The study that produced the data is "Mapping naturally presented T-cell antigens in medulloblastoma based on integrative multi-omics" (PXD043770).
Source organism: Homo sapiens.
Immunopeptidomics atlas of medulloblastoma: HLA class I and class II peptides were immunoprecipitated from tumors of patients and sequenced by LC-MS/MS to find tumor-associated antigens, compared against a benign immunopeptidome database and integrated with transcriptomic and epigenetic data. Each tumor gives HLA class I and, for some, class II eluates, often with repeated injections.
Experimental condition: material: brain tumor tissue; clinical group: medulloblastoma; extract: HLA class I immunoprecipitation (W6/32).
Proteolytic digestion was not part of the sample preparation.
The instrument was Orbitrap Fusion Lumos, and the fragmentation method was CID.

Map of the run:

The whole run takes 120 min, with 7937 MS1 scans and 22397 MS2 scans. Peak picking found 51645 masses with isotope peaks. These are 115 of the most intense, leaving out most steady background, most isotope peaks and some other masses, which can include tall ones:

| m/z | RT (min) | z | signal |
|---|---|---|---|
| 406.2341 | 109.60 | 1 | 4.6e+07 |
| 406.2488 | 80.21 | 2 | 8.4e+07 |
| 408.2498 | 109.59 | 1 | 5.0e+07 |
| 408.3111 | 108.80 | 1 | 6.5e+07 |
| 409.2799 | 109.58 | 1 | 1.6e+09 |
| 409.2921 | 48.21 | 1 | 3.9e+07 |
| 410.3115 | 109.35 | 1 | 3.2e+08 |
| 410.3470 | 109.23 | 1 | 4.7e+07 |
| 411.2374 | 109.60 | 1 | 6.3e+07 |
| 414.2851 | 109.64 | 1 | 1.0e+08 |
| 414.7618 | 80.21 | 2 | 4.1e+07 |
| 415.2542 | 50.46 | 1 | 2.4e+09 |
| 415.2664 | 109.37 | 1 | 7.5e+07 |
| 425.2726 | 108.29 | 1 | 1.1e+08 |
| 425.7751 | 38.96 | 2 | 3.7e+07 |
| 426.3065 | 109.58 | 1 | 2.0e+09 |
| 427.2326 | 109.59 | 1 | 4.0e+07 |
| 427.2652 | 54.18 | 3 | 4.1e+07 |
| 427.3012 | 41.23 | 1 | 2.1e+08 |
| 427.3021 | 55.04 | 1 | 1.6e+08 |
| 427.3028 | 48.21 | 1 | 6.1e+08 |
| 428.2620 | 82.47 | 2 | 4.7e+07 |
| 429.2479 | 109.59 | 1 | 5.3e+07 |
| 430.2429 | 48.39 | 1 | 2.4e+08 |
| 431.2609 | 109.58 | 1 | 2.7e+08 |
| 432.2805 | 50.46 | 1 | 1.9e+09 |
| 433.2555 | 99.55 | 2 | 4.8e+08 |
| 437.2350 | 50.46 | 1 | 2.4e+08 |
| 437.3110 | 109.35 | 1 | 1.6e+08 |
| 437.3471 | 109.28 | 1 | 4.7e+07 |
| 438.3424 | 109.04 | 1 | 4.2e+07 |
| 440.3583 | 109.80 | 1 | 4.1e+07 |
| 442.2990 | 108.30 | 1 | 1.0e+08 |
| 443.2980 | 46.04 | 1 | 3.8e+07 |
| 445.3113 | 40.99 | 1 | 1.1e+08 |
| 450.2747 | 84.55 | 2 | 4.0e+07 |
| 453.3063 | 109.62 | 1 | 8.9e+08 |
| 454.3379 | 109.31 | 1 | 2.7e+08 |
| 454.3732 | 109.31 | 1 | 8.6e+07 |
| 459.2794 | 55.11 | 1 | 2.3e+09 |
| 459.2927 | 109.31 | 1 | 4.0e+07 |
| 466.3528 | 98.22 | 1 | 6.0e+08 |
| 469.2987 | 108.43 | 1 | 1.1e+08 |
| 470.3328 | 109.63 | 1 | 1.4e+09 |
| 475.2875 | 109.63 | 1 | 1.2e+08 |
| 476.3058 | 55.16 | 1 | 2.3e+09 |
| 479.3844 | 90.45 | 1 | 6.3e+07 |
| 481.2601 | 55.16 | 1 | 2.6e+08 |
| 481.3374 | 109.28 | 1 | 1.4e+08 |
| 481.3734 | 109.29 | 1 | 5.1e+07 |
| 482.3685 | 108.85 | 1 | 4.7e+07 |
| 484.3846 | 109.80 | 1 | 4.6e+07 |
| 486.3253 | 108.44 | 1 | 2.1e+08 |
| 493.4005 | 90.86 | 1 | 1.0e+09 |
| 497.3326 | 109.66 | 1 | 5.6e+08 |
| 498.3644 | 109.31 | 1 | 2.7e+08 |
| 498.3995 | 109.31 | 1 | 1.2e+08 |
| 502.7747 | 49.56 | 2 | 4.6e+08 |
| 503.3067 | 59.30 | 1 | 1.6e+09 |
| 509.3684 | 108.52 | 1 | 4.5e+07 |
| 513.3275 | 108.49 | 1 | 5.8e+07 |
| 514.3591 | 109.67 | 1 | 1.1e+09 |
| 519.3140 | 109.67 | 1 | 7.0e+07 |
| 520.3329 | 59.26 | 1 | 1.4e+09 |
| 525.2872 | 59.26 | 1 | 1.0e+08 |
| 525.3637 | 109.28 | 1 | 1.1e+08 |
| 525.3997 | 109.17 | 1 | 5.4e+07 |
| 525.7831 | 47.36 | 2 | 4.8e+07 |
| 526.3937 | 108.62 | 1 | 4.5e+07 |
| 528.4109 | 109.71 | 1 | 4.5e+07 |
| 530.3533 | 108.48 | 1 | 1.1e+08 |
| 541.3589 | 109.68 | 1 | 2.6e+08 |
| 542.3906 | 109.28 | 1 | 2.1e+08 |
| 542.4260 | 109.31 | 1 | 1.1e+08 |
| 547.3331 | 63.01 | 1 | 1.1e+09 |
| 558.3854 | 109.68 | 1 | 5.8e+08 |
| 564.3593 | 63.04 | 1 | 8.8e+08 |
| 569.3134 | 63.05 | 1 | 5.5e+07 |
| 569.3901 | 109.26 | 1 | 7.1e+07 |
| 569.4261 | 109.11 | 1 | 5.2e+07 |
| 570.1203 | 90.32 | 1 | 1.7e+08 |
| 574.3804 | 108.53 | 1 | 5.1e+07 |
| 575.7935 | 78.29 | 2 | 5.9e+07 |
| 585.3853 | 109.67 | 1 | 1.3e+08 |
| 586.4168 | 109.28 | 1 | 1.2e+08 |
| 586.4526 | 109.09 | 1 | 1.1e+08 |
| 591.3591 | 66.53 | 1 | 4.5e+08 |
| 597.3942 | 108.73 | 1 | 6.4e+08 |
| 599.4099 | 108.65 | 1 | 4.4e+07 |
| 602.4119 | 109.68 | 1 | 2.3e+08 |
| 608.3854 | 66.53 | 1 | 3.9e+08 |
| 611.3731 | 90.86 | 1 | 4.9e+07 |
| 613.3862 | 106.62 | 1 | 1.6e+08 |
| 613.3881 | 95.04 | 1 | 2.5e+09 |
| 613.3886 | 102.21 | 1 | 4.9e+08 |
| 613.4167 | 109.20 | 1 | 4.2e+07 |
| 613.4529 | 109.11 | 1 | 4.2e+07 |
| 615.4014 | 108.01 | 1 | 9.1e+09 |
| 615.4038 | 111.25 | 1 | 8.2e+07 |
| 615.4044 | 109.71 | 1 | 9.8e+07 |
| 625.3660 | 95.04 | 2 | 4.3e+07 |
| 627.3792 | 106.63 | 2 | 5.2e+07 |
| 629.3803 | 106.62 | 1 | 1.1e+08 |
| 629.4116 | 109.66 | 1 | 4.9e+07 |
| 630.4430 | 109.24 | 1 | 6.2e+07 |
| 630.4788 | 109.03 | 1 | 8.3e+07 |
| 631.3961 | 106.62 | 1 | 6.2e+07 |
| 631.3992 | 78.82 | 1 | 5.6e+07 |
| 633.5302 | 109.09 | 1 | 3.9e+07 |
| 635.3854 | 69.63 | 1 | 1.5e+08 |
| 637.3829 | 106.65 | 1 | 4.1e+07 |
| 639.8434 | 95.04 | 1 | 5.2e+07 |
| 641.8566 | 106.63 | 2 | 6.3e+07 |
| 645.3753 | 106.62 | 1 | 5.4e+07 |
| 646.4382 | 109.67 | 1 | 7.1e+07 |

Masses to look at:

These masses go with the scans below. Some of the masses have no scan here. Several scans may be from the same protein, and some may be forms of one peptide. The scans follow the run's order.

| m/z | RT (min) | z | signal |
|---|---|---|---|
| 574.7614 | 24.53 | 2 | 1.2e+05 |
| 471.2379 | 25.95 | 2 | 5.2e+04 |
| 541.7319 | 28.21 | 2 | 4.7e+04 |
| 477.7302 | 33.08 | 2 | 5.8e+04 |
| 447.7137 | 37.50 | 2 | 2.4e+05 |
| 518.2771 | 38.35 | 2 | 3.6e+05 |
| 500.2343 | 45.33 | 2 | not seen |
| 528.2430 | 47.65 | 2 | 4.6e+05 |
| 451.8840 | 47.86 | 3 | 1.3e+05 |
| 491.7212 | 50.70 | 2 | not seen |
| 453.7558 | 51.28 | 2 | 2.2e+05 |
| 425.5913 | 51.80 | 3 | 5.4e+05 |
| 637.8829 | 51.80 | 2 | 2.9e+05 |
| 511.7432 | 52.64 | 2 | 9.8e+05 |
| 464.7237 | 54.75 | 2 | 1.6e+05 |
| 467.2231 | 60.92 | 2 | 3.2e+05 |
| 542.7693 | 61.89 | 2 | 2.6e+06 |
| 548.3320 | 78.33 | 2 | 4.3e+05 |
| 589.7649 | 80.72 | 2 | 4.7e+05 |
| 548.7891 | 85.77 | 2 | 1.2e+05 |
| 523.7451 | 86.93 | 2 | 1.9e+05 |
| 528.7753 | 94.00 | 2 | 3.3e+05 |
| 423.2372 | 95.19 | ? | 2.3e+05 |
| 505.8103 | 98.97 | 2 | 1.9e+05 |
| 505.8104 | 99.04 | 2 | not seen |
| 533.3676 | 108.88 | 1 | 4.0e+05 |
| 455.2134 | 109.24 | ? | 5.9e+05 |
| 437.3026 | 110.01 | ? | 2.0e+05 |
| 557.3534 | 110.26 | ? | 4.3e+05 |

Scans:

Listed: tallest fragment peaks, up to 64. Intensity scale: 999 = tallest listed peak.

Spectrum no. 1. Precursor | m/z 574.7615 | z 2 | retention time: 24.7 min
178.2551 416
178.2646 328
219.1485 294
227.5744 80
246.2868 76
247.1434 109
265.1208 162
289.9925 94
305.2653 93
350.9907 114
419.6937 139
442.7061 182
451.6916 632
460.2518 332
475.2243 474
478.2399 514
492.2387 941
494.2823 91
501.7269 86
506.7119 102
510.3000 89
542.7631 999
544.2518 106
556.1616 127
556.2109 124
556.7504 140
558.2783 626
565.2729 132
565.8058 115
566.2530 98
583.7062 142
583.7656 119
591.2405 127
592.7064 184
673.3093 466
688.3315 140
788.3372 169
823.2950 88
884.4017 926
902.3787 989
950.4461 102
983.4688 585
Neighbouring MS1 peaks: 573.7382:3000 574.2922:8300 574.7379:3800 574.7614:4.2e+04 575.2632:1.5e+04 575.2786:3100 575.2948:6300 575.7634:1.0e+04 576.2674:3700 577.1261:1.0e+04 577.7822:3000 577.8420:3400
Best hit: FVNDDRHVM[Oxidation] - 0.99
Source protein: Interleukin enhancer-binding factor 3 (ILF3, Q12906)
Peak labels:
| m/z | ion |
|---|---|
| 219.1485 | a2 |
| 247.1434 | b2 |
| 265.1208 | y2 |
| 419.6937 | y7-CH4SO(2+) |
| 442.7061 | b7(2+) |
| 451.6916 | y7(2+) |
| 492.2387 | b8(2+) |
| 494.2823 | y4-CH4SO |
| 542.7631 | prec-CH4SO(2+) |
| 558.2783 | y4 |
| 566.2530 | prec-NH3(2+) |
| 591.2405 | b5 |
| 673.3093 | y5 |
| 788.3372 | y6 |
| 884.4017 | b7 |
| 902.3787 | y7 |
| 983.4688 | b8 |

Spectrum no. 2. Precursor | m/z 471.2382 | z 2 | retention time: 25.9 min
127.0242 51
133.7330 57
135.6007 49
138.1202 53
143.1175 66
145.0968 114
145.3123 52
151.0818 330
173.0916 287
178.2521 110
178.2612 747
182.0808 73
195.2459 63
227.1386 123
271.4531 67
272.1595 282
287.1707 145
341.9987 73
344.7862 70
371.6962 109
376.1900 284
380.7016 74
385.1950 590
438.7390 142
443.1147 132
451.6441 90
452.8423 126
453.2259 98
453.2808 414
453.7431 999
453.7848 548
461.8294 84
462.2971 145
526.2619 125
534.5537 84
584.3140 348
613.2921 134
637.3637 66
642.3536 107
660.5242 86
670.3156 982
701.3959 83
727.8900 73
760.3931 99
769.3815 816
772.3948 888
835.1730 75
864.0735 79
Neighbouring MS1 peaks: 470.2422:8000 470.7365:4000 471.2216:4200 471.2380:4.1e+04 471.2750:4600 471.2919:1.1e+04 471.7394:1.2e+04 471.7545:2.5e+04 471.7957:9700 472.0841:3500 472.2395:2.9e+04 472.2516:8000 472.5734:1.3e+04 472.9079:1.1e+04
Best hit: TAVGSSTRY - 0.99
Source protein: Lysine-specific demethylase 2A (KDM2A, Q9Y2K7)
Peak labels:
| m/z | ion |
|---|---|
| 145.0968 | a2 |
| 173.0916 | b2 |
| 182.0808 | y1 |
| 272.1595 | b3 |
| 371.6962 | b8-H2O(2+) |
| 376.1900 | y7-H2O(2+) |
| 380.7016 | b8(2+) |
| 385.1950 | y7(2+) |
| 526.2619 | y4 |
| 613.2921 | y5 |
| 670.3156 | y6 |
| 760.3931 | b8 |
| 769.3815 | y7 |

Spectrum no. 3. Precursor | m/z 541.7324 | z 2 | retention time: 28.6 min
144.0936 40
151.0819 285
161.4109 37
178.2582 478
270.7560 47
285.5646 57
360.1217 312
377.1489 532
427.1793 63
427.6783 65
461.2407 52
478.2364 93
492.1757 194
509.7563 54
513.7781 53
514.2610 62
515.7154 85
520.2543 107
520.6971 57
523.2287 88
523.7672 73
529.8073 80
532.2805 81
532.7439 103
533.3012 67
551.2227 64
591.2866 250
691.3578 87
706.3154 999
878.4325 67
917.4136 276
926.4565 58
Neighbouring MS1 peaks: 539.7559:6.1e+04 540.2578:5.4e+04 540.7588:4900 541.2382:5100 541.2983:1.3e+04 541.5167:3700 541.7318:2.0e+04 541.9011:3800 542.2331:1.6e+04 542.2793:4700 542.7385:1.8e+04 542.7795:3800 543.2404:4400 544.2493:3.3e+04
Best hit: NPPPNADPNM[Oxidation] - 0.90
Source protein: Far upstream element-binding protein 1 (FUBP1, Q96AE4)
Peak labels:
| m/z | ion |
|---|---|
| 360.1217 | y3-NH3 |
| 377.1489 | y3 |
| 492.1757 | y4 |
| 520.2543 | b5 |
| 591.2866 | b6 |
| 706.3154 | b7 |
| 917.4136 | b9 |

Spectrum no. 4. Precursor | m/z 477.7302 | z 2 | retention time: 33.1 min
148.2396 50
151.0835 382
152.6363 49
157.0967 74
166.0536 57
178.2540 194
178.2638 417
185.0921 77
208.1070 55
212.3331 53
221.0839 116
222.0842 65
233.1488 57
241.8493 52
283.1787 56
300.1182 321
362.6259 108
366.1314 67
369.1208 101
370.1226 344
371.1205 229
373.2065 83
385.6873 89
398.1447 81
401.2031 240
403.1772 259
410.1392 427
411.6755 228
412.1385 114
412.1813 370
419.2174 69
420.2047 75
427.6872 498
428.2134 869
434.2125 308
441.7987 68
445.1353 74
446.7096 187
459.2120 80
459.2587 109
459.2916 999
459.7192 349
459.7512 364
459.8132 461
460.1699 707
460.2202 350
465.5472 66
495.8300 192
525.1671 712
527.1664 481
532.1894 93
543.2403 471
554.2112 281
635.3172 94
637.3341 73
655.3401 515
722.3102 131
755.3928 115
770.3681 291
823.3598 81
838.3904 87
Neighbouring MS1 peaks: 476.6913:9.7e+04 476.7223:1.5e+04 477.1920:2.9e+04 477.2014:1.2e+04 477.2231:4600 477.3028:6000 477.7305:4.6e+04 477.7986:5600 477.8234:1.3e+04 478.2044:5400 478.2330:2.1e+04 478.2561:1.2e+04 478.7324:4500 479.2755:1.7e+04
Best hit: SPDPSHTTL - 0.99
Source protein: Coagulation factor V (F5, P12259)
Peak labels:
| m/z | ion |
|---|---|
| 157.0967 | a2 |
| 185.0921 | b2 |
| 233.1488 | y2 |
| 300.1182 | b3 |
| 385.6873 | y7(2+) |
| 403.1772 | b8-H2O(2+) |
| 412.1813 | b8(2+) |
| 434.2125 | y8(2+) |
| 637.3341 | y6-H2O |
| 655.3401 | y6 |
| 722.3102 | b7 |
| 770.3681 | y7 |
| 823.3598 | b8 |

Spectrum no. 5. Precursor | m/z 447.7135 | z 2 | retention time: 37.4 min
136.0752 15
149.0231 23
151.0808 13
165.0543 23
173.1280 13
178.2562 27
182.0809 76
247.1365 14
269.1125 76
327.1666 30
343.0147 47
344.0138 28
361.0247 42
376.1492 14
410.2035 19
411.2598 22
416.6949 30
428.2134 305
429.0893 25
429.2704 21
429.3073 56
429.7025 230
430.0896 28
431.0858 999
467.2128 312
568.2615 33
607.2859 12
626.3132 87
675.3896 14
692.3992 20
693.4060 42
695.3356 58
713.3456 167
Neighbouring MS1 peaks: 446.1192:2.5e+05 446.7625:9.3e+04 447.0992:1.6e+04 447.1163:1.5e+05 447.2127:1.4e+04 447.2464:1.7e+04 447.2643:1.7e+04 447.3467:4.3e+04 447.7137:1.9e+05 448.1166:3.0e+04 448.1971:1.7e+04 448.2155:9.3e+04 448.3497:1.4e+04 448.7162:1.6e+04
Best hit: SPAATPTSY - 0.99
Source protein: Small integral membrane protein 10-like protein 1 (SMIM10L1, P0DMW3)
Peak labels:
| m/z | ion |
|---|---|
| 136.0752 | imm Y |
| 182.0809 | y1 |
| 269.1125 | y2 |
| 327.1666 | b4 |
| 410.2035 | b5-H2O |
| 428.2134 | b5 |
| 467.2128 | y4 |
| 568.2615 | y5 |
| 626.3132 | b7 |
| 695.3356 | b8-H2O |
| 713.3456 | b8 |

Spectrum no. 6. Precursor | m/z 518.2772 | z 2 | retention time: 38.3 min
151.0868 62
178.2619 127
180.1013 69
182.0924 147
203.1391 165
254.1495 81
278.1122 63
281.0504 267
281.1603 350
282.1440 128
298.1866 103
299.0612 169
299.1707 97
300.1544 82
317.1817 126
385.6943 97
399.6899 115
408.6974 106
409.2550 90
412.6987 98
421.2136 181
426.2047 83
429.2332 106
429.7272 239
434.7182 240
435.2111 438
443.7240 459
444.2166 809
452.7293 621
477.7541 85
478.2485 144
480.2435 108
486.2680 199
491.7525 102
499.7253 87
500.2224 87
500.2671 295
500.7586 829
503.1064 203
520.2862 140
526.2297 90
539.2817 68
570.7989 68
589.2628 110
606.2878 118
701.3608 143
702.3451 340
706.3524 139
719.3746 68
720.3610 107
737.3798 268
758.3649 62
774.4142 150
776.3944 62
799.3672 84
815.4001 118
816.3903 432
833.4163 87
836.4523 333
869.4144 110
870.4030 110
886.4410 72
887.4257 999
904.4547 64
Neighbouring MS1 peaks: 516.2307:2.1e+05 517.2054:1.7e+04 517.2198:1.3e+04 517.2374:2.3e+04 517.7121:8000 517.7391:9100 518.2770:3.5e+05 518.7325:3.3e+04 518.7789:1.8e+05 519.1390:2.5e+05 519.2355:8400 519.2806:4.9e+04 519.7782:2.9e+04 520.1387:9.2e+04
Best hit: QAVKEYNAL - 0.99
Source protein: Mth938 domain-containing protein (AAMDC, Q9H7C9)
Peak labels:
| m/z | ion |
|---|---|
| 182.0924 | b2-H2O |
| 203.1391 | y2 |
| 278.1122 | internal-YN |
| 281.1603 | b3-H2O |
| 282.1440 | b3-NH3 |
| 299.1707 | b3 |
| 300.1544 | y3-NH3 |
| 317.1817 | y3 |
| 408.6974 | b7-NH3(2+) |
| 409.2550 | b4-H2O |
| 443.7240 | b8-H2O(2+) |
| 444.2166 | b8-NH3(2+) |
| 452.7293 | b8(2+) |
| 480.2435 | y4 |
| 539.2817 | b5-NH3 |
| 701.3608 | b6-H2O |
| 702.3451 | b6-NH3 |
| 719.3746 | b6 |
| 720.3610 | y6-NH3 |
| 737.3798 | y6 |
| 815.4001 | b7-H2O |
| 816.3903 | b7-NH3 |
| 833.4163 | b7 |
| 836.4523 | y7 |
| 886.4410 | b8-H2O |
| 887.4257 | b8-NH3 |
| 904.4547 | b8 |

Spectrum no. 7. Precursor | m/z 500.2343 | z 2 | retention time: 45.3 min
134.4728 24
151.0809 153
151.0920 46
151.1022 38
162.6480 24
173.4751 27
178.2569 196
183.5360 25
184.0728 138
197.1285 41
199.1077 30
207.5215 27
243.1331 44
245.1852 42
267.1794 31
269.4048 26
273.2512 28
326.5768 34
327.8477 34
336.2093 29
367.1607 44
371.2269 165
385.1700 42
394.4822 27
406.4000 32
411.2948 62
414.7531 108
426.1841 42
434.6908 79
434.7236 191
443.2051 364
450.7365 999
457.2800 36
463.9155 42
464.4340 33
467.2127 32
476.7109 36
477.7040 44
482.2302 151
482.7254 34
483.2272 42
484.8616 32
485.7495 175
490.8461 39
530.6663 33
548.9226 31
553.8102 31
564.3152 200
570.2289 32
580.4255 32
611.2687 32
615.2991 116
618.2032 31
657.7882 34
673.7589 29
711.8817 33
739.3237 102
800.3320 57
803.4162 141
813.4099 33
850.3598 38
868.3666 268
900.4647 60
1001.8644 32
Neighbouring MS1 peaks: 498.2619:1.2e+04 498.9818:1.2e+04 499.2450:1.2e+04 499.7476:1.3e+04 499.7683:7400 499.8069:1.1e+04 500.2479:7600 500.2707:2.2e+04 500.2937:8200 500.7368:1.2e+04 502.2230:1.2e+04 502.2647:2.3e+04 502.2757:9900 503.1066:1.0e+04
Best hit: EPASPEQEL - 0.99
Source protein: Proliferation marker protein Ki-67 (MKI67, P46013)
Peak labels:
| m/z | ion |
|---|---|
| 199.1077 | a2 |
| 243.1331 | y2-H2O |
| 367.1607 | b4-H2O |
| 385.1700 | b4 |
| 482.2302 | b5 |
| 611.2687 | b6 |
| 615.2991 | y5 |
| 739.3237 | b7 |
| 850.3598 | b8-H2O |
| 868.3666 | b8 |

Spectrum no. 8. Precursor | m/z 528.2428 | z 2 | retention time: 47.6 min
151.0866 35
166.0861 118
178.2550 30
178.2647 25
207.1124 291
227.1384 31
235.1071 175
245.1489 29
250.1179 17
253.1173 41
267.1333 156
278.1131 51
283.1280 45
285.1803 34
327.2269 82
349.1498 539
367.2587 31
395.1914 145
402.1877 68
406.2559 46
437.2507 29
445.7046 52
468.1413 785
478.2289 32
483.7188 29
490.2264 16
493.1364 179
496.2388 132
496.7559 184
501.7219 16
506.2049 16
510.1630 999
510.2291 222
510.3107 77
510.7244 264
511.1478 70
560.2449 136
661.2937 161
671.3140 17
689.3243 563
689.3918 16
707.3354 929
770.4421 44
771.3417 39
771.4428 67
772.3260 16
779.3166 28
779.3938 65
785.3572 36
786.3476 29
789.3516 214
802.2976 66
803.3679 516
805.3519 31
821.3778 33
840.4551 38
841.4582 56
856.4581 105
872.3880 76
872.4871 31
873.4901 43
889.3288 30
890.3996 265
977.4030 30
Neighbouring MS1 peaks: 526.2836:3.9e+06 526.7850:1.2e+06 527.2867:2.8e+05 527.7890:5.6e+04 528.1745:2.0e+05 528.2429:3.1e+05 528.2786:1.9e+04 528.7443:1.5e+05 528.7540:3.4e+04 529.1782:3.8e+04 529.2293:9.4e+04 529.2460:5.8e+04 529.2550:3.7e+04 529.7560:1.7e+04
Best hit: AYNPNTQTF - 0.99
Source protein: DNA ligase 4 (LIG4, P49917)
Peak labels:
| m/z | ion |
|---|---|
| 166.0861 | y1 |
| 207.1124 | a2 |
| 235.1071 | b2 |
| 250.1179 | internal-YN-CO |
| 267.1333 | y2 |
| 278.1131 | internal-YN |
| 349.1498 | b3 |
| 395.1914 | y3 |
| 478.2289 | y4-H2O |
| 496.2388 | y4 |
| 560.2449 | b5 |
| 661.2937 | b6 |
| 689.3243 | y6-H2O |
| 707.3354 | y6 |
| 771.3417 | b7-H2O |
| 772.3260 | b7-NH3 |
| 789.3516 | b7 |
| 803.3679 | y7-H2O |
| 821.3778 | y7 |
| 872.3880 | b8-H2O |
| 890.3996 | b8 |

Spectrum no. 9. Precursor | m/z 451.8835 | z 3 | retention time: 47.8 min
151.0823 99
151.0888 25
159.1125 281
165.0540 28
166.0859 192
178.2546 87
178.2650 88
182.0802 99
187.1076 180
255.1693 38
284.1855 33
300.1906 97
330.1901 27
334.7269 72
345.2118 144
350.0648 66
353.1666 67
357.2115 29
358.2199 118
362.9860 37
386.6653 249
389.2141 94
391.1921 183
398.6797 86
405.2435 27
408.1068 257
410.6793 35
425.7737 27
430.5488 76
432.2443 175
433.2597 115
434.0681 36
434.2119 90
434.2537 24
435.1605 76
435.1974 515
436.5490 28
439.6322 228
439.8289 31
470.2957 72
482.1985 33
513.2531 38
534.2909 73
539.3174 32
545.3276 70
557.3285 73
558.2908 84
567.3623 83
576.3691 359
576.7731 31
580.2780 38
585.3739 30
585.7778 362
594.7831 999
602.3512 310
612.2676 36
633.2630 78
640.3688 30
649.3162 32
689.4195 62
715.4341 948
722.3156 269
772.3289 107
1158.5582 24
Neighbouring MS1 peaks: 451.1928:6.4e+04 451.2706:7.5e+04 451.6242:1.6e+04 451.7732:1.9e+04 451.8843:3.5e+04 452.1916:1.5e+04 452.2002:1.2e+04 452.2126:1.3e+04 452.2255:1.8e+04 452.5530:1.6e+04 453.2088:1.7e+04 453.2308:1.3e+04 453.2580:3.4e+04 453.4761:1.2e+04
Best hit: KYLEDM[Oxidation]KTYF - 0.99
Source protein: Serpin B10 (SERPINB10, P48595)
Peak labels:
| m/z | ion |
|---|---|
| 166.0859 | y1 |
| 353.1666 | y5(2+) |
| 398.6797 | b6(2+) |
| 410.6793 | y6(2+) |
| 430.5488 | prec-CH4SO(3+) |
| 513.2531 | b8(2+) |
| 534.2909 | b4 |
| 558.2908 | y4 |
| 585.7778 | b9-H2O(2+) |
| 594.7831 | b9(2+) |
| 649.3162 | b5 |

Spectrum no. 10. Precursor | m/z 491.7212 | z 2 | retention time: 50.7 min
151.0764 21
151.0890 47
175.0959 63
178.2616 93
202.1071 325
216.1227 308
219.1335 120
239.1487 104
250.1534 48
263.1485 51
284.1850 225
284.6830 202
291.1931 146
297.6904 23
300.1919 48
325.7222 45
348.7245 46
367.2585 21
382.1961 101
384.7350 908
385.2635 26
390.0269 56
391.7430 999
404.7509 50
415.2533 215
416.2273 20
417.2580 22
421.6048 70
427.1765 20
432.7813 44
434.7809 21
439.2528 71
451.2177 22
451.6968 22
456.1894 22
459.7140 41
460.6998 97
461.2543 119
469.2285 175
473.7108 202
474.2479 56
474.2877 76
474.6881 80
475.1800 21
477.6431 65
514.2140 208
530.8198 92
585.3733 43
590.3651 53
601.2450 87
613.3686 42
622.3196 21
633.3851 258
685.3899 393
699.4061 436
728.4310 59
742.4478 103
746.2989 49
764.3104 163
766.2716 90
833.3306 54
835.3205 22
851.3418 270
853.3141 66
Best hit: SPEEASYSL - 0.99
Source protein: Consortin (CNST, Q6PJW8)
Peak labels:
| m/z | ion |
|---|---|
| 219.1335 | y2 |
| 382.1961 | y3 |
| 451.2177 | y4-H2O |
| 469.2285 | y4 |
| 514.2140 | b5 |
| 601.2450 | b6 |
| 746.2989 | b7-H2O |
| 764.3104 | b7 |
| 833.3306 | b8-H2O |
| 851.3418 | b8 |

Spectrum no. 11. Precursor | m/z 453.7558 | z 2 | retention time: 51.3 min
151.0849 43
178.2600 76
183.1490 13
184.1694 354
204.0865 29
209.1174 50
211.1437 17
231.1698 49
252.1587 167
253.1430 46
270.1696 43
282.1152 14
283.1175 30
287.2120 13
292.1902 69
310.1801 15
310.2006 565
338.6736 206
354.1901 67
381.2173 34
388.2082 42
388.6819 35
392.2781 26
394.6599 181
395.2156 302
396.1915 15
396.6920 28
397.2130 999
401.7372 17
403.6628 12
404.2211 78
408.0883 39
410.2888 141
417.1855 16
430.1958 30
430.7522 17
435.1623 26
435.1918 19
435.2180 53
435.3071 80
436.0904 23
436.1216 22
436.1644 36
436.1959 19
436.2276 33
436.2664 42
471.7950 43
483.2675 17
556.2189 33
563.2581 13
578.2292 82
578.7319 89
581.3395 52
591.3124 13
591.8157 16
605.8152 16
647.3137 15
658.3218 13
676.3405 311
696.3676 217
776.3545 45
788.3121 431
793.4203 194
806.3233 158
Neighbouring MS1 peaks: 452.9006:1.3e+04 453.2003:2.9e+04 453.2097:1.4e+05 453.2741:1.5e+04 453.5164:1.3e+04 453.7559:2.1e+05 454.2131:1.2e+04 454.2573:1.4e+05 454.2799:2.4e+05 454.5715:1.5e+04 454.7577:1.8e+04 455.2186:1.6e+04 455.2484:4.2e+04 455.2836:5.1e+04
Best hit: IPDGGVHIV - 0.99
Source protein: RNA-binding protein 12 (RBM12, Q9NTZ6)
Peak labels:
| m/z | ion |
|---|---|
| 183.1490 | a2 |
| 211.1437 | b2 |
| 231.1698 | y2 |
| 338.6736 | b7(2+) |
| 388.2082 | y8-H2O(2+) |
| 395.2156 | b8(2+) |
| 397.2130 | y8(2+) |
| 563.2581 | internal-PDGGVH |
| 581.3395 | y6 |
| 676.3405 | b7 |
| 696.3676 | y7 |
| 793.4203 | y8 |

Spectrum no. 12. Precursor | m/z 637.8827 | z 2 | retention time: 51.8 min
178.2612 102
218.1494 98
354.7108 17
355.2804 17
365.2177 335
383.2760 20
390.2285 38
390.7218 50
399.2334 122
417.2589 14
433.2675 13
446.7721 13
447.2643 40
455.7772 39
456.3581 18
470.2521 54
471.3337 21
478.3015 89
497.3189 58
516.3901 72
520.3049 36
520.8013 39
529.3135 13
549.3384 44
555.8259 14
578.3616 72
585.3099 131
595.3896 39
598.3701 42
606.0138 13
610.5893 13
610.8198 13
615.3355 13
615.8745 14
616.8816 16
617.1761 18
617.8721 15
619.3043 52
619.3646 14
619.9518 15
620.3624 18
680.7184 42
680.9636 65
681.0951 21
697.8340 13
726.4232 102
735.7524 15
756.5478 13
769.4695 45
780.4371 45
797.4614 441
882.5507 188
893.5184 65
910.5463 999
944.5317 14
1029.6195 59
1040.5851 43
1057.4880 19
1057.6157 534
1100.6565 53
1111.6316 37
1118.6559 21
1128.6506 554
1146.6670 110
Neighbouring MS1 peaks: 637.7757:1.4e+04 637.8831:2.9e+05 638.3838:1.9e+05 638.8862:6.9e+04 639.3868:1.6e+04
Best hit: RLINTQAIFAK - 0.99
Source protein: Deoxyhypusine synthase (DHPS, P49366)
Peak labels:
| m/z | ion |
|---|---|
| 218.1494 | y2 |
| 354.7108 | b6-H2O(2+) |
| 355.2804 | a3 |
| 365.2177 | y3 |
| 383.2760 | b3 |
| 390.2285 | b7-H2O(2+) |
| 390.7218 | b7-NH3(2+) |
| 399.2334 | b7(2+) |
| 446.7721 | b8-H2O(2+) |
| 447.2643 | b8-NH3(2+) |
| 455.7772 | b8(2+) |
| 478.3015 | y4 |
| 497.3189 | b4 |
| 520.3049 | b9-H2O(2+) |
| 520.8013 | b9-NH3(2+) |
| 529.3135 | b9(2+) |
| 549.3384 | y5 |
| 555.8259 | b10-H2O(2+) |
| 598.3701 | b5 |
| 726.4232 | b6 |
| 769.4695 | a7 |
| 780.4371 | b7-NH3 |
| 797.4614 | b7 |
| 882.5507 | a8 |
| 893.5184 | b8-NH3 |
| 910.5463 | b8 |
| 1029.6195 | a9 |
| 1040.5851 | b9-NH3 |
| 1057.6157 | b9 |
| 1100.6565 | a10 |
| 1111.6316 | b10-NH3 |
| 1118.6559 | y10 |
| 1128.6506 | b10 |

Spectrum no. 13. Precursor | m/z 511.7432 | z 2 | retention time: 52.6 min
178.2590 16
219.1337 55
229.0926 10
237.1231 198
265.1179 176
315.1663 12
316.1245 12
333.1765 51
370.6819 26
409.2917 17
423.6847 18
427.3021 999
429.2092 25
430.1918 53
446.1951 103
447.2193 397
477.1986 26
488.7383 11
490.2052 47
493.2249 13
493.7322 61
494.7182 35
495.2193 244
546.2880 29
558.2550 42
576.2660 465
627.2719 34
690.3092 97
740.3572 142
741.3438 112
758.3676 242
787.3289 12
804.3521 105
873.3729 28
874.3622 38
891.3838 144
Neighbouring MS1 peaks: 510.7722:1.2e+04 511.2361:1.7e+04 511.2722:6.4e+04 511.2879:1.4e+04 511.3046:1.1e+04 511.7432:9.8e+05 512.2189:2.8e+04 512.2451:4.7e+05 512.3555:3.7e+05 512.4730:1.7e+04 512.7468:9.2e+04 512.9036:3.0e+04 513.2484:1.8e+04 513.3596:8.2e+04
Best hit: TYPDVNNSI - 0.99
Source protein: Vacuolar protein sorting-associated protein 26A (VPS26A, O75436)
Peak labels:
| m/z | ion |
|---|---|
| 219.1337 | y2 |
| 229.0926 | internal-NN |
| 237.1231 | a2 |
| 265.1179 | b2 |
| 315.1663 | y3-H2O |
| 316.1245 | internal-NNS |
| 333.1765 | y3 |
| 429.2092 | y4-H2O |
| 430.1918 | y4-NH3 |
| 447.2193 | y4 |
| 477.1986 | b4 |
| 546.2880 | y5 |
| 558.2550 | b5-H2O |
| 576.2660 | b5 |
| 627.2719 | internal-PDVNNS |
| 690.3092 | b6 |
| 740.3572 | y7-H2O |
| 741.3438 | y7-NH3 |
| 758.3676 | y7 |
| 787.3289 | b7-NH3 |
| 804.3521 | b7 |
| 873.3729 | b8-H2O |
| 874.3622 | b8-NH3 |
| 891.3838 | b8 |

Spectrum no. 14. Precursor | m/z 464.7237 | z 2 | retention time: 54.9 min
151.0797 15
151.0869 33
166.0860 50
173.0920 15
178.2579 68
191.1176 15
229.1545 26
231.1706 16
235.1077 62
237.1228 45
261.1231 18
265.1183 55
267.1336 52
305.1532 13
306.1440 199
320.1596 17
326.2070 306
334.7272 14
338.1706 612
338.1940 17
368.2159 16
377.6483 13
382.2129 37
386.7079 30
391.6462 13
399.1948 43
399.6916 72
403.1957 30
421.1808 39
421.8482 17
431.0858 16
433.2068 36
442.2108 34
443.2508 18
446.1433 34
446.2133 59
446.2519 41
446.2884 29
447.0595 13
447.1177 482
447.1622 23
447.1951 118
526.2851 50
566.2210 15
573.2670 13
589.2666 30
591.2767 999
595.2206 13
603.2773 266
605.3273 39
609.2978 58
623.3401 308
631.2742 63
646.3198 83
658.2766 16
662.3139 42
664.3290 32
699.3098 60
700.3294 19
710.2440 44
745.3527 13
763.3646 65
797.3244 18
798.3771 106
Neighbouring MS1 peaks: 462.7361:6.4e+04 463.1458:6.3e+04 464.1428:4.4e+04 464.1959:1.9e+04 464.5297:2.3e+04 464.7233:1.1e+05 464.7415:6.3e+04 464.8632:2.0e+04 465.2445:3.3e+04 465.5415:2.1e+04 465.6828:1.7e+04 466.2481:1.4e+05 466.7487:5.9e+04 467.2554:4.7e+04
Best hit: TYPTGAATF - 0.99
Source protein: Zinc finger E-box-binding homeobox 2 (ZEB2, O60315)
Peak labels:
| m/z | ion |
|---|---|
| 166.0860 | y1 |
| 237.1228 | a2 |
| 265.1183 | b2 |
| 267.1336 | y2 |
| 320.1596 | y3-H2O |
| 338.1706 | y3 |
| 573.2670 | b6-H2O |
| 591.2767 | b6 |
| 646.3198 | y7-H2O |
| 662.3139 | b7 |
| 664.3290 | y7 |
| 745.3527 | b8-H2O |
| 763.3646 | b8 |

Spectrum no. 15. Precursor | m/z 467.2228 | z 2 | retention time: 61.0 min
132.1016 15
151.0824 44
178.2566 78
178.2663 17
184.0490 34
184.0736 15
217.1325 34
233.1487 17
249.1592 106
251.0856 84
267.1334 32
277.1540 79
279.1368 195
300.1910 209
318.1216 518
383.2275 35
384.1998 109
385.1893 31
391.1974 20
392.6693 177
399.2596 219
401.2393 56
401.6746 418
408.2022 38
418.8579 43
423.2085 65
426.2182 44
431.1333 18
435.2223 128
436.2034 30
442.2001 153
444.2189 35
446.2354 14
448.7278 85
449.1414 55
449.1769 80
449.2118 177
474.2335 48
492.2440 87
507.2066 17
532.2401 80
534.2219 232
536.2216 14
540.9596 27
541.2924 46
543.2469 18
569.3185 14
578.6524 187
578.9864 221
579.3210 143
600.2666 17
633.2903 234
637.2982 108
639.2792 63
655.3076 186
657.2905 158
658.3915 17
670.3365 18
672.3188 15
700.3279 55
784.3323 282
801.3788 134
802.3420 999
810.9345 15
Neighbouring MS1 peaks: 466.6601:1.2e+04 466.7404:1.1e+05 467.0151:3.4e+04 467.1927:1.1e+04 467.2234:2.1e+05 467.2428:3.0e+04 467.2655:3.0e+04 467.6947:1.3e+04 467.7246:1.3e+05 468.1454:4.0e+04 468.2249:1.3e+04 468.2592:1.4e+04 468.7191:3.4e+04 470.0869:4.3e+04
Best hit: IYGGTYM[Oxidation]L - 0.99
Source protein: Rab GDP dissociation inhibitor alpha (GDI1, P31150) (or a close relative)
Peak labels:
| m/z | ion |
|---|---|
| 132.1016 | y1 |
| 249.1592 | a2 |
| 277.1540 | b2 |
| 279.1368 | y2 |
| 391.1974 | b4 |
| 435.2223 | prec-CH4SO(2+) |
| 442.2001 | y3 |
| 474.2335 | b5-H2O |
| 492.2440 | b5 |
| 543.2469 | y4 |
| 600.2666 | y5 |
| 637.2982 | b6-H2O |
| 639.2792 | y6-H2O |
| 655.3076 | b6 |
| 657.2905 | y6 |
| 784.3323 | b7-H2O |
| 802.3420 | b7 |

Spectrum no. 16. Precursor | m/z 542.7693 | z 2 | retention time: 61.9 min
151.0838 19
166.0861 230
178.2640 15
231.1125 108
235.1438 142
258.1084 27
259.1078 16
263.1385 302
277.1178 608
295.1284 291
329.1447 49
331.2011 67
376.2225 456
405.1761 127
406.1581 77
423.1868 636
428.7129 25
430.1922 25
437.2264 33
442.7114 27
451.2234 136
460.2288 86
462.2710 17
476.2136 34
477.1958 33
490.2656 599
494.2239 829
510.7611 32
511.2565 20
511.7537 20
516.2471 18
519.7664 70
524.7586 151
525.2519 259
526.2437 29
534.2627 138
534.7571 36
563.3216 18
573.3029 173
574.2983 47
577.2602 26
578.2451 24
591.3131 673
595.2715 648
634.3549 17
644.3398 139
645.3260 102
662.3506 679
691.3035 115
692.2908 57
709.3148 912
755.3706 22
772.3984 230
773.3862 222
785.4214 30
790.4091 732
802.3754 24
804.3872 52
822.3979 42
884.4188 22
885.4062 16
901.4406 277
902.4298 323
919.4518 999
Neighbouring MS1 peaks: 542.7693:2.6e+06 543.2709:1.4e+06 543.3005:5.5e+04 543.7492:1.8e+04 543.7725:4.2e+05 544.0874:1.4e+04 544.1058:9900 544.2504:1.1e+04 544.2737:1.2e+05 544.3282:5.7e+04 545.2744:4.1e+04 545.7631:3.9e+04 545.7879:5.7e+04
Best hit: VYINTAQEF - 0.99
Source protein: Deoxyhypusine synthase (DHPS, P49366)
Peak labels:
| m/z | ion |
|---|---|
| 166.0861 | y1 |
| 235.1438 | a2 |
| 258.1084 | internal-QE |
| 263.1385 | b2 |
| 277.1178 | y2-H2O |
| 295.1284 | y2 |
| 329.1447 | internal-AQE |
| 376.2225 | b3 |
| 405.1761 | y3-H2O |
| 406.1581 | y3-NH3 |
| 423.1868 | y3 |
| 430.1922 | internal-TAQE |
| 462.2710 | a4 |
| 476.2136 | y4-H2O |
| 477.1958 | y4-NH3 |
| 490.2656 | b4 |
| 494.2239 | y4 |
| 563.3216 | a5 |
| 573.3029 | b5-H2O |
| 577.2602 | y5-H2O |
| 578.2451 | y5-NH3 |
| 591.3131 | b5 |
| 595.2715 | y5 |
| 634.3549 | a6 |
| 644.3398 | b6-H2O |
| 645.3260 | b6-NH3 |
| 662.3506 | b6 |
| 691.3035 | y6-H2O |
| 692.2908 | y6-NH3 |
| 709.3148 | y6 |
| 772.3984 | b7-H2O |
| 773.3862 | b7-NH3 |
| 790.4091 | b7 |
| 804.3872 | y7-H2O |
| 822.3979 | y7 |
| 901.4406 | b8-H2O |
| 902.4298 | b8-NH3 |
| 919.4518 | b8 |

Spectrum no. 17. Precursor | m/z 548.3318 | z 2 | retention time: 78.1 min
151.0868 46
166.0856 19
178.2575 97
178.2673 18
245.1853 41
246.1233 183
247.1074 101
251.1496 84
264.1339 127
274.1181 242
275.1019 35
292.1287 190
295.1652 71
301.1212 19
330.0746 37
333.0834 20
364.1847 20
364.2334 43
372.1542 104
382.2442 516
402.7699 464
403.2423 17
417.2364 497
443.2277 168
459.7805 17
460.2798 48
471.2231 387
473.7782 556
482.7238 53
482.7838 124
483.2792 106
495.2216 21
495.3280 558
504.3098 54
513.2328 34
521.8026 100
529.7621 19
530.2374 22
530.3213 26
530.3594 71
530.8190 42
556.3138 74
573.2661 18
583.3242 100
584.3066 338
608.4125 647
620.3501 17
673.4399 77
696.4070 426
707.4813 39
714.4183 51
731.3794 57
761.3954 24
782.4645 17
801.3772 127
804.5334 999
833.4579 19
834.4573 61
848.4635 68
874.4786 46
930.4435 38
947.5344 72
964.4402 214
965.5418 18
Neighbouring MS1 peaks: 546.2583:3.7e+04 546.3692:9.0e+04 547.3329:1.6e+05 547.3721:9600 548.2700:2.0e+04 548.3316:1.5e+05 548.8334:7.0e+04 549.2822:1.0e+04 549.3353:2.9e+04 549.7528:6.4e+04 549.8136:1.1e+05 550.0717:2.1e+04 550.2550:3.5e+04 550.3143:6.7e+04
Best hit: QYPVIIHLI - 0.99
Source protein: Very long chain fatty acid elongase 1 (ELOVL1, Q9BW60)
Peak labels:
| m/z | ion |
|---|---|
| 245.1853 | y2 |
| 251.1496 | internal-IH |
| 264.1339 | a2 |
| 274.1181 | b2-H2O |
| 275.1019 | b2-NH3 |
| 292.1287 | b2 |
| 364.2334 | y3-H2O |
| 372.1542 | b3-NH3 |
| 382.2442 | y3 |
| 402.7699 | y7(2+) |
| 417.2364 | b7-H2O(2+) |
| 471.2231 | b4-NH3 |
| 473.7782 | b8-H2O(2+) |
| 482.7838 | b8(2+) |
| 495.3280 | y4 |
| 583.3242 | b5-H2O |
| 584.3066 | b5-NH3 |
| 608.4125 | y5 |
| 673.4399 | internal-PVIIHL |
| 696.4070 | b6-H2O |
| 707.4813 | y6 |
| 714.4183 | b6 |
| 804.5334 | y7 |
| 833.4579 | b7-H2O |
| 834.4573 | b7-NH3 |
| 947.5344 | b8-NH3 |

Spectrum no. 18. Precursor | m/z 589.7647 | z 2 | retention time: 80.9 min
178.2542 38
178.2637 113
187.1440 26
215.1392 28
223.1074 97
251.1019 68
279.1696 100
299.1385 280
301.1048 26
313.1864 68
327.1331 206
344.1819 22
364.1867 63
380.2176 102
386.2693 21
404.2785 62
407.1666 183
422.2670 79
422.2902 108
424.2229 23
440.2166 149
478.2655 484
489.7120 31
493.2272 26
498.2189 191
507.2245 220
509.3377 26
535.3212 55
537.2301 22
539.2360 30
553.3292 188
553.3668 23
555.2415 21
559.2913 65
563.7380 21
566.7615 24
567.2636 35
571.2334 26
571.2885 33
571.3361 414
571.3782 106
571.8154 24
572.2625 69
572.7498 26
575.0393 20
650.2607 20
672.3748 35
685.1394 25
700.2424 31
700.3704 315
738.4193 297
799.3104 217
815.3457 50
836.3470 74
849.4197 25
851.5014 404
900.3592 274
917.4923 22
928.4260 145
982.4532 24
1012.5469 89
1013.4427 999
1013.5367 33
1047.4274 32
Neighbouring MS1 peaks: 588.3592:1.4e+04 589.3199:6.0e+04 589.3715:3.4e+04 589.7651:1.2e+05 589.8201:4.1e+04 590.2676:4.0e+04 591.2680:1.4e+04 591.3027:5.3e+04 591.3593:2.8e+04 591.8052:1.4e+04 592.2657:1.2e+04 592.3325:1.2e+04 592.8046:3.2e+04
Best hit: SYAASGM[Oxidation]CLLF - 0.90
Source protein: Sodium- and chloride-dependent GABA transporter 3 (SLC6A11, P48066)
Peak labels:
| m/z | ion |
|---|---|
| 223.1074 | a2 |
| 251.1019 | b2 |
| 279.1696 | y2 |
| 537.2301 | b6 |
| 900.3592 | b9 |
| 928.4260 | y9 |
| 1013.4427 | b10 |
Looks chimeric with: YYIFIPSKF (2+, m/z 589.32): b2 327.1331, b3 440.2166, y4 478.2655, b5 700.3704, y6 738.4193, y7 851.5014, b8 1012.5469

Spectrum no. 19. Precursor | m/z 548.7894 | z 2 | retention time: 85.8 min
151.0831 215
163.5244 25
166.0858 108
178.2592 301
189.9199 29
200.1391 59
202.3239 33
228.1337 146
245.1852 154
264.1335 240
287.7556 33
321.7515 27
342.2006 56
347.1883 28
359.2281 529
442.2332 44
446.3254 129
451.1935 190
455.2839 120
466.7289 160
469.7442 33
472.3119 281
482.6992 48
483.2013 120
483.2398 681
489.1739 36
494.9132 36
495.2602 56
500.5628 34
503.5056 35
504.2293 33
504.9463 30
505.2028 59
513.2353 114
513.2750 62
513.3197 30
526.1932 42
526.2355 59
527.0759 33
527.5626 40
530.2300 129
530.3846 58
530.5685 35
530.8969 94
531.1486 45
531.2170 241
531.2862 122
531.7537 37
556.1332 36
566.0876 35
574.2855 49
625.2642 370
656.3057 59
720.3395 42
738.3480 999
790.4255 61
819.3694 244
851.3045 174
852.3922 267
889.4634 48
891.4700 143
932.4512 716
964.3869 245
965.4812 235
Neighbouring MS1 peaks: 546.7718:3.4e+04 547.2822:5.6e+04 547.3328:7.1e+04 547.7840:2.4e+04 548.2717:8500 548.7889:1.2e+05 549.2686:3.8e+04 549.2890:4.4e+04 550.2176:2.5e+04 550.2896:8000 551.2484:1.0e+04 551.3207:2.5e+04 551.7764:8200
Best hit: TYNM[Oxidation]VLNLL - 0.99
Source protein: Exosome RNA helicase MTR4 (MTREX, P42285)
Peak labels:
| m/z | ion |
|---|---|
| 245.1852 | y2 |
| 342.2006 | y3-NH3 |
| 359.2281 | y3 |
| 455.2839 | y4-NH3 |
| 472.3119 | y4 |
| 526.1932 | b4 |
| 625.2642 | b5 |
| 720.3395 | b6-H2O |
| 738.3480 | b6 |
| 852.3922 | b7 |
| 965.4812 | b8 |

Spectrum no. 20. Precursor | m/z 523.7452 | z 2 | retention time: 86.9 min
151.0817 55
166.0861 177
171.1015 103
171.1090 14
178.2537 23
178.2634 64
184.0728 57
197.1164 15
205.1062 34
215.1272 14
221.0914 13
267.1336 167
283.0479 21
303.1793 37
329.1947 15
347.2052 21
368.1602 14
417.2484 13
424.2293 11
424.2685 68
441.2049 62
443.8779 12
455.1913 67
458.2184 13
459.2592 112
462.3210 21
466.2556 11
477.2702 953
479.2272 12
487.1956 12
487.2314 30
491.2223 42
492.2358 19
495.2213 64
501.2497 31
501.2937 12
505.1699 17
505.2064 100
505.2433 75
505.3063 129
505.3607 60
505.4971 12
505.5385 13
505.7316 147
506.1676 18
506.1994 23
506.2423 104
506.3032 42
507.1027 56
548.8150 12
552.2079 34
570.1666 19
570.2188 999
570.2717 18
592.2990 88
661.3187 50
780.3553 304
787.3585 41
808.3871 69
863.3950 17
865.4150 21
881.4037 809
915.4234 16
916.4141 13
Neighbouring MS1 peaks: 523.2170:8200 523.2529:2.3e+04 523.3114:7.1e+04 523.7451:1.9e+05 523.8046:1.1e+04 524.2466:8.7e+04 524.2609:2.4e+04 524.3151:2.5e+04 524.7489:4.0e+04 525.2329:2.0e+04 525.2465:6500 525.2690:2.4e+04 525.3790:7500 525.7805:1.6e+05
Best hit: YGFSDPLTF - 0.99
Source protein: Phosphatidylinositol 3-kinase regulatory subunit gamma (PIK3R3, Q92569) (or a close relative)
Peak labels:
| m/z | ion |
|---|---|
| 166.0861 | y1 |
| 221.0914 | b2 |
| 267.1336 | y2 |
| 368.1602 | b3 |
| 455.1913 | b4 |
| 459.2592 | y4-H2O |
| 477.2702 | y4 |
| 552.2079 | b5-H2O |
| 570.2188 | b5 |
| 592.2990 | y5 |
| 661.3187 | y6-H2O |
| 780.3553 | b7 |
| 808.3871 | y7-H2O |
| 863.3950 | b8-H2O |
| 865.4150 | y8-H2O |
| 881.4037 | b8 |

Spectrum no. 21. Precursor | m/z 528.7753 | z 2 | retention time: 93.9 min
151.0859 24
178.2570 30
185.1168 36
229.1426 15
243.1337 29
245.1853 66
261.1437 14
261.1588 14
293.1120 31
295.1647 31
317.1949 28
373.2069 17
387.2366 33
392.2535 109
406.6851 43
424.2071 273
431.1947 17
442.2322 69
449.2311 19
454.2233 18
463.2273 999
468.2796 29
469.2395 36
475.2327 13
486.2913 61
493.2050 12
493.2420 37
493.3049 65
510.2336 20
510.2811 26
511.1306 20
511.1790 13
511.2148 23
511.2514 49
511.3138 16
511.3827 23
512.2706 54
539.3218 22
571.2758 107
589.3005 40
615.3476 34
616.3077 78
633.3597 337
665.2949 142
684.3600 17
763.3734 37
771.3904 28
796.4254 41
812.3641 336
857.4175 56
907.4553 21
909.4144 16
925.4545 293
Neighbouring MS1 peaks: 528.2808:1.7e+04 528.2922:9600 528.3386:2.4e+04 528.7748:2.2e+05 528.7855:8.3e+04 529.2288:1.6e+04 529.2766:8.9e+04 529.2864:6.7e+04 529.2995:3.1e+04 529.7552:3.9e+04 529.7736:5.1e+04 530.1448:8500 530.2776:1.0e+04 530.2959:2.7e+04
Best hit: VM[Oxidation]PSSFFLL - 0.99
Source protein: TIP41-like protein (TIPRL, O75663)
Peak labels:
| m/z | ion |
|---|---|
| 245.1853 | y2 |
| 392.2535 | y3 |
| 431.1947 | b4 |
| 539.3218 | y4 |
| 665.2949 | b6 |
| 812.3641 | b7 |
| 925.4545 | b8 |
Looks chimeric with: TAISLFYEL (2+, m/z 528.78): y2 261.1437, b4 373.2069, y3 424.2071, b5 486.2913, y4 571.2758, b6 633.3597, y5 684.3600, y6 771.3904, b7 796.4254

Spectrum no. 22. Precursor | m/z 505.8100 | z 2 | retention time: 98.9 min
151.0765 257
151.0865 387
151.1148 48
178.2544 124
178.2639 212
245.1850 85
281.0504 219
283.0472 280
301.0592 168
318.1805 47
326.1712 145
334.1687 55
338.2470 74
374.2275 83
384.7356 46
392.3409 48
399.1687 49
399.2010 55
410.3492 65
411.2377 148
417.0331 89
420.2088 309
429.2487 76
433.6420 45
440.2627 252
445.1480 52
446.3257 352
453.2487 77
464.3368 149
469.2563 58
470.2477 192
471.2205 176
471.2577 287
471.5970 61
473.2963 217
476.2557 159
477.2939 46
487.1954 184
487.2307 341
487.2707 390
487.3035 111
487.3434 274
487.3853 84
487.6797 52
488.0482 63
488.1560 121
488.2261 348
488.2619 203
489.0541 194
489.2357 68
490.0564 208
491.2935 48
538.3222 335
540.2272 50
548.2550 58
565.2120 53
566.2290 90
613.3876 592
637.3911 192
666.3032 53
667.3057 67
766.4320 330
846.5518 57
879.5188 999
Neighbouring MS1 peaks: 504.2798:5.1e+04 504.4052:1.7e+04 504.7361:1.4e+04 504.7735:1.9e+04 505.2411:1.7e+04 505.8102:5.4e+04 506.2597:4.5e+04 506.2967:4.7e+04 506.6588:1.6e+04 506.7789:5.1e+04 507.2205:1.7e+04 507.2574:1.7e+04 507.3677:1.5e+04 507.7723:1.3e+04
Best hit: LPDLVVEIL - 0.99
Source protein: Sorting nexin-19 (SNX19, Q92543)
Peak labels:
| m/z | ion |
|---|---|
| 245.1850 | y2 |
| 326.1712 | b3 |
| 374.2275 | y3 |
| 473.2963 | y4 |
| 538.3222 | b5 |
| 637.3911 | b6 |
| 766.4320 | b7 |
| 879.5188 | b8 |

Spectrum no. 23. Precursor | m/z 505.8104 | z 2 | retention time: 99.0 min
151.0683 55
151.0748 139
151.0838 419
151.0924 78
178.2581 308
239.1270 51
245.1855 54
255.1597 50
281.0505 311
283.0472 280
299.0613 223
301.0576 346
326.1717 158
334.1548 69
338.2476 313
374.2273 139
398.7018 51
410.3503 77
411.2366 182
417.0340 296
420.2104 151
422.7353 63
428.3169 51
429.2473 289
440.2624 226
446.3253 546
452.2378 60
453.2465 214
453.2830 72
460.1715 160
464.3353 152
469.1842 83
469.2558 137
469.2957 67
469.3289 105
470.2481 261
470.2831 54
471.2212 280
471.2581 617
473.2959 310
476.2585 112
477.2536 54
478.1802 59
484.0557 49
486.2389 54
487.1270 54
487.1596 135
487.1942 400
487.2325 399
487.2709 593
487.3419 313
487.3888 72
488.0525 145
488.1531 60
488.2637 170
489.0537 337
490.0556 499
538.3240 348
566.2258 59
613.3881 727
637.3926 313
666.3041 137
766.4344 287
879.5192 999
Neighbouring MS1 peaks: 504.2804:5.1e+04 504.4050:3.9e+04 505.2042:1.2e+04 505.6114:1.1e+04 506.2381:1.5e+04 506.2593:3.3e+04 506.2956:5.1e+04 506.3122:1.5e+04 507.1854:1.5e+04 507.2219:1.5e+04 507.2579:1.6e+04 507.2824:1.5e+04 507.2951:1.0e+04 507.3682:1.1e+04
Same precursor as scan 22 and at about the same time. Shared peaks include that scan's b3, b5, b6, b7, b8, y2, y3 and y4.
Best hit: LPDLVVEIL - 0.99
Source protein: Sorting nexin-19 (SNX19, Q92543)
Peak labels:
| m/z | ion |
|---|---|
| 245.1855 | y2 |
| 326.1717 | b3 |
| 374.2273 | y3 |
| 473.2959 | y4 |
| 538.3240 | b5 |
| 637.3926 | b6 |
| 766.4344 | b7 |
| 879.5192 | b8 |

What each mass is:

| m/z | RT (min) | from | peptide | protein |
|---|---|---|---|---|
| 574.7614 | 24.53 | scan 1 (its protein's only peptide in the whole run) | FVNDDRHVM[Oxidation] | ILF3 (rests on one peptide) |
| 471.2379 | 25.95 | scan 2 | TAVGSSTRY | KDM2A |
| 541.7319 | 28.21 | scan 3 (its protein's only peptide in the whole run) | NPPPNADPNM[Oxidation] | FUBP1 (rests on one peptide) |
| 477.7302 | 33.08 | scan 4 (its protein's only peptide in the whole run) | SPDPSHTTL | F5 (rests on one peptide) |
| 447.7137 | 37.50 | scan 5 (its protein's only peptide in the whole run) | SPAATPTSY | SMIM10L1 (rests on one peptide) |
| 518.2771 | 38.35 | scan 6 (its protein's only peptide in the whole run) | QAVKEYNAL | AAMDC (rests on one peptide) |
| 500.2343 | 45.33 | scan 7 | EPASPEQEL | MKI67 |
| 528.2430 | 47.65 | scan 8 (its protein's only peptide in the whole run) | AYNPNTQTF | LIG4 (rests on one peptide) |
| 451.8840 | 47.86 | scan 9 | KYLEDM[Oxidation]KTYF | SERPINB10 |
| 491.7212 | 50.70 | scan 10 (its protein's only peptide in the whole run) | SPEEASYSL | CNST (rests on one peptide) |
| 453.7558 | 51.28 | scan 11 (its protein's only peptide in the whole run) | IPDGGVHIV | RBM12 (rests on one peptide) |
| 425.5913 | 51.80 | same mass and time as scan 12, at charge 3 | RLINTQAIFAK | DHPS |
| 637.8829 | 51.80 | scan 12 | RLINTQAIFAK | DHPS |
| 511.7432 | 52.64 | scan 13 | TYPDVNNSI | VPS26A |
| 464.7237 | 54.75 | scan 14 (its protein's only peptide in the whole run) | TYPTGAATF | ZEB2 (rests on one peptide) |
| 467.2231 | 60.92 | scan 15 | IYGGTYM[Oxidation]L | GDI1 (or a close relative) |
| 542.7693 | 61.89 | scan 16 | VYINTAQEF | DHPS |
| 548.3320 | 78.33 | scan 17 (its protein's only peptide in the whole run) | QYPVIIHLI | ELOVL1 (rests on one peptide) |
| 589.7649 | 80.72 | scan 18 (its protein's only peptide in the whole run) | SYAASGM[Oxidation]CLLF | SLC6A11 (rests on one peptide) |
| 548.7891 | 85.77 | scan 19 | TYNM[Oxidation]VLNLL | MTREX |
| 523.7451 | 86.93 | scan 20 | YGFSDPLTF | PIK3R3 (or a close relative) |
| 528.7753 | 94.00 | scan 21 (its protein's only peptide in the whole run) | VM[Oxidation]PSSFFLL | TIPRL (rests on one peptide) |
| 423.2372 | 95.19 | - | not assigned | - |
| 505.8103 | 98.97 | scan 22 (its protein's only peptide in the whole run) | LPDLVVEIL | SNX19 (rests on one peptide) |
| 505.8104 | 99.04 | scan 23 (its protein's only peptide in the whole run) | LPDLVVEIL | SNX19 (rests on one peptide) |
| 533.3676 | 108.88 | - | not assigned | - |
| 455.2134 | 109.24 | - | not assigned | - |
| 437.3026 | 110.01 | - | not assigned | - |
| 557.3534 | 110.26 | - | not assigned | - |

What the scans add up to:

- Scans 12 and 16: 2 peptides of Deoxyhypusine synthase (DHPS, P49366). These scans cover residues 264-274 and 304-312 of its 369 residues.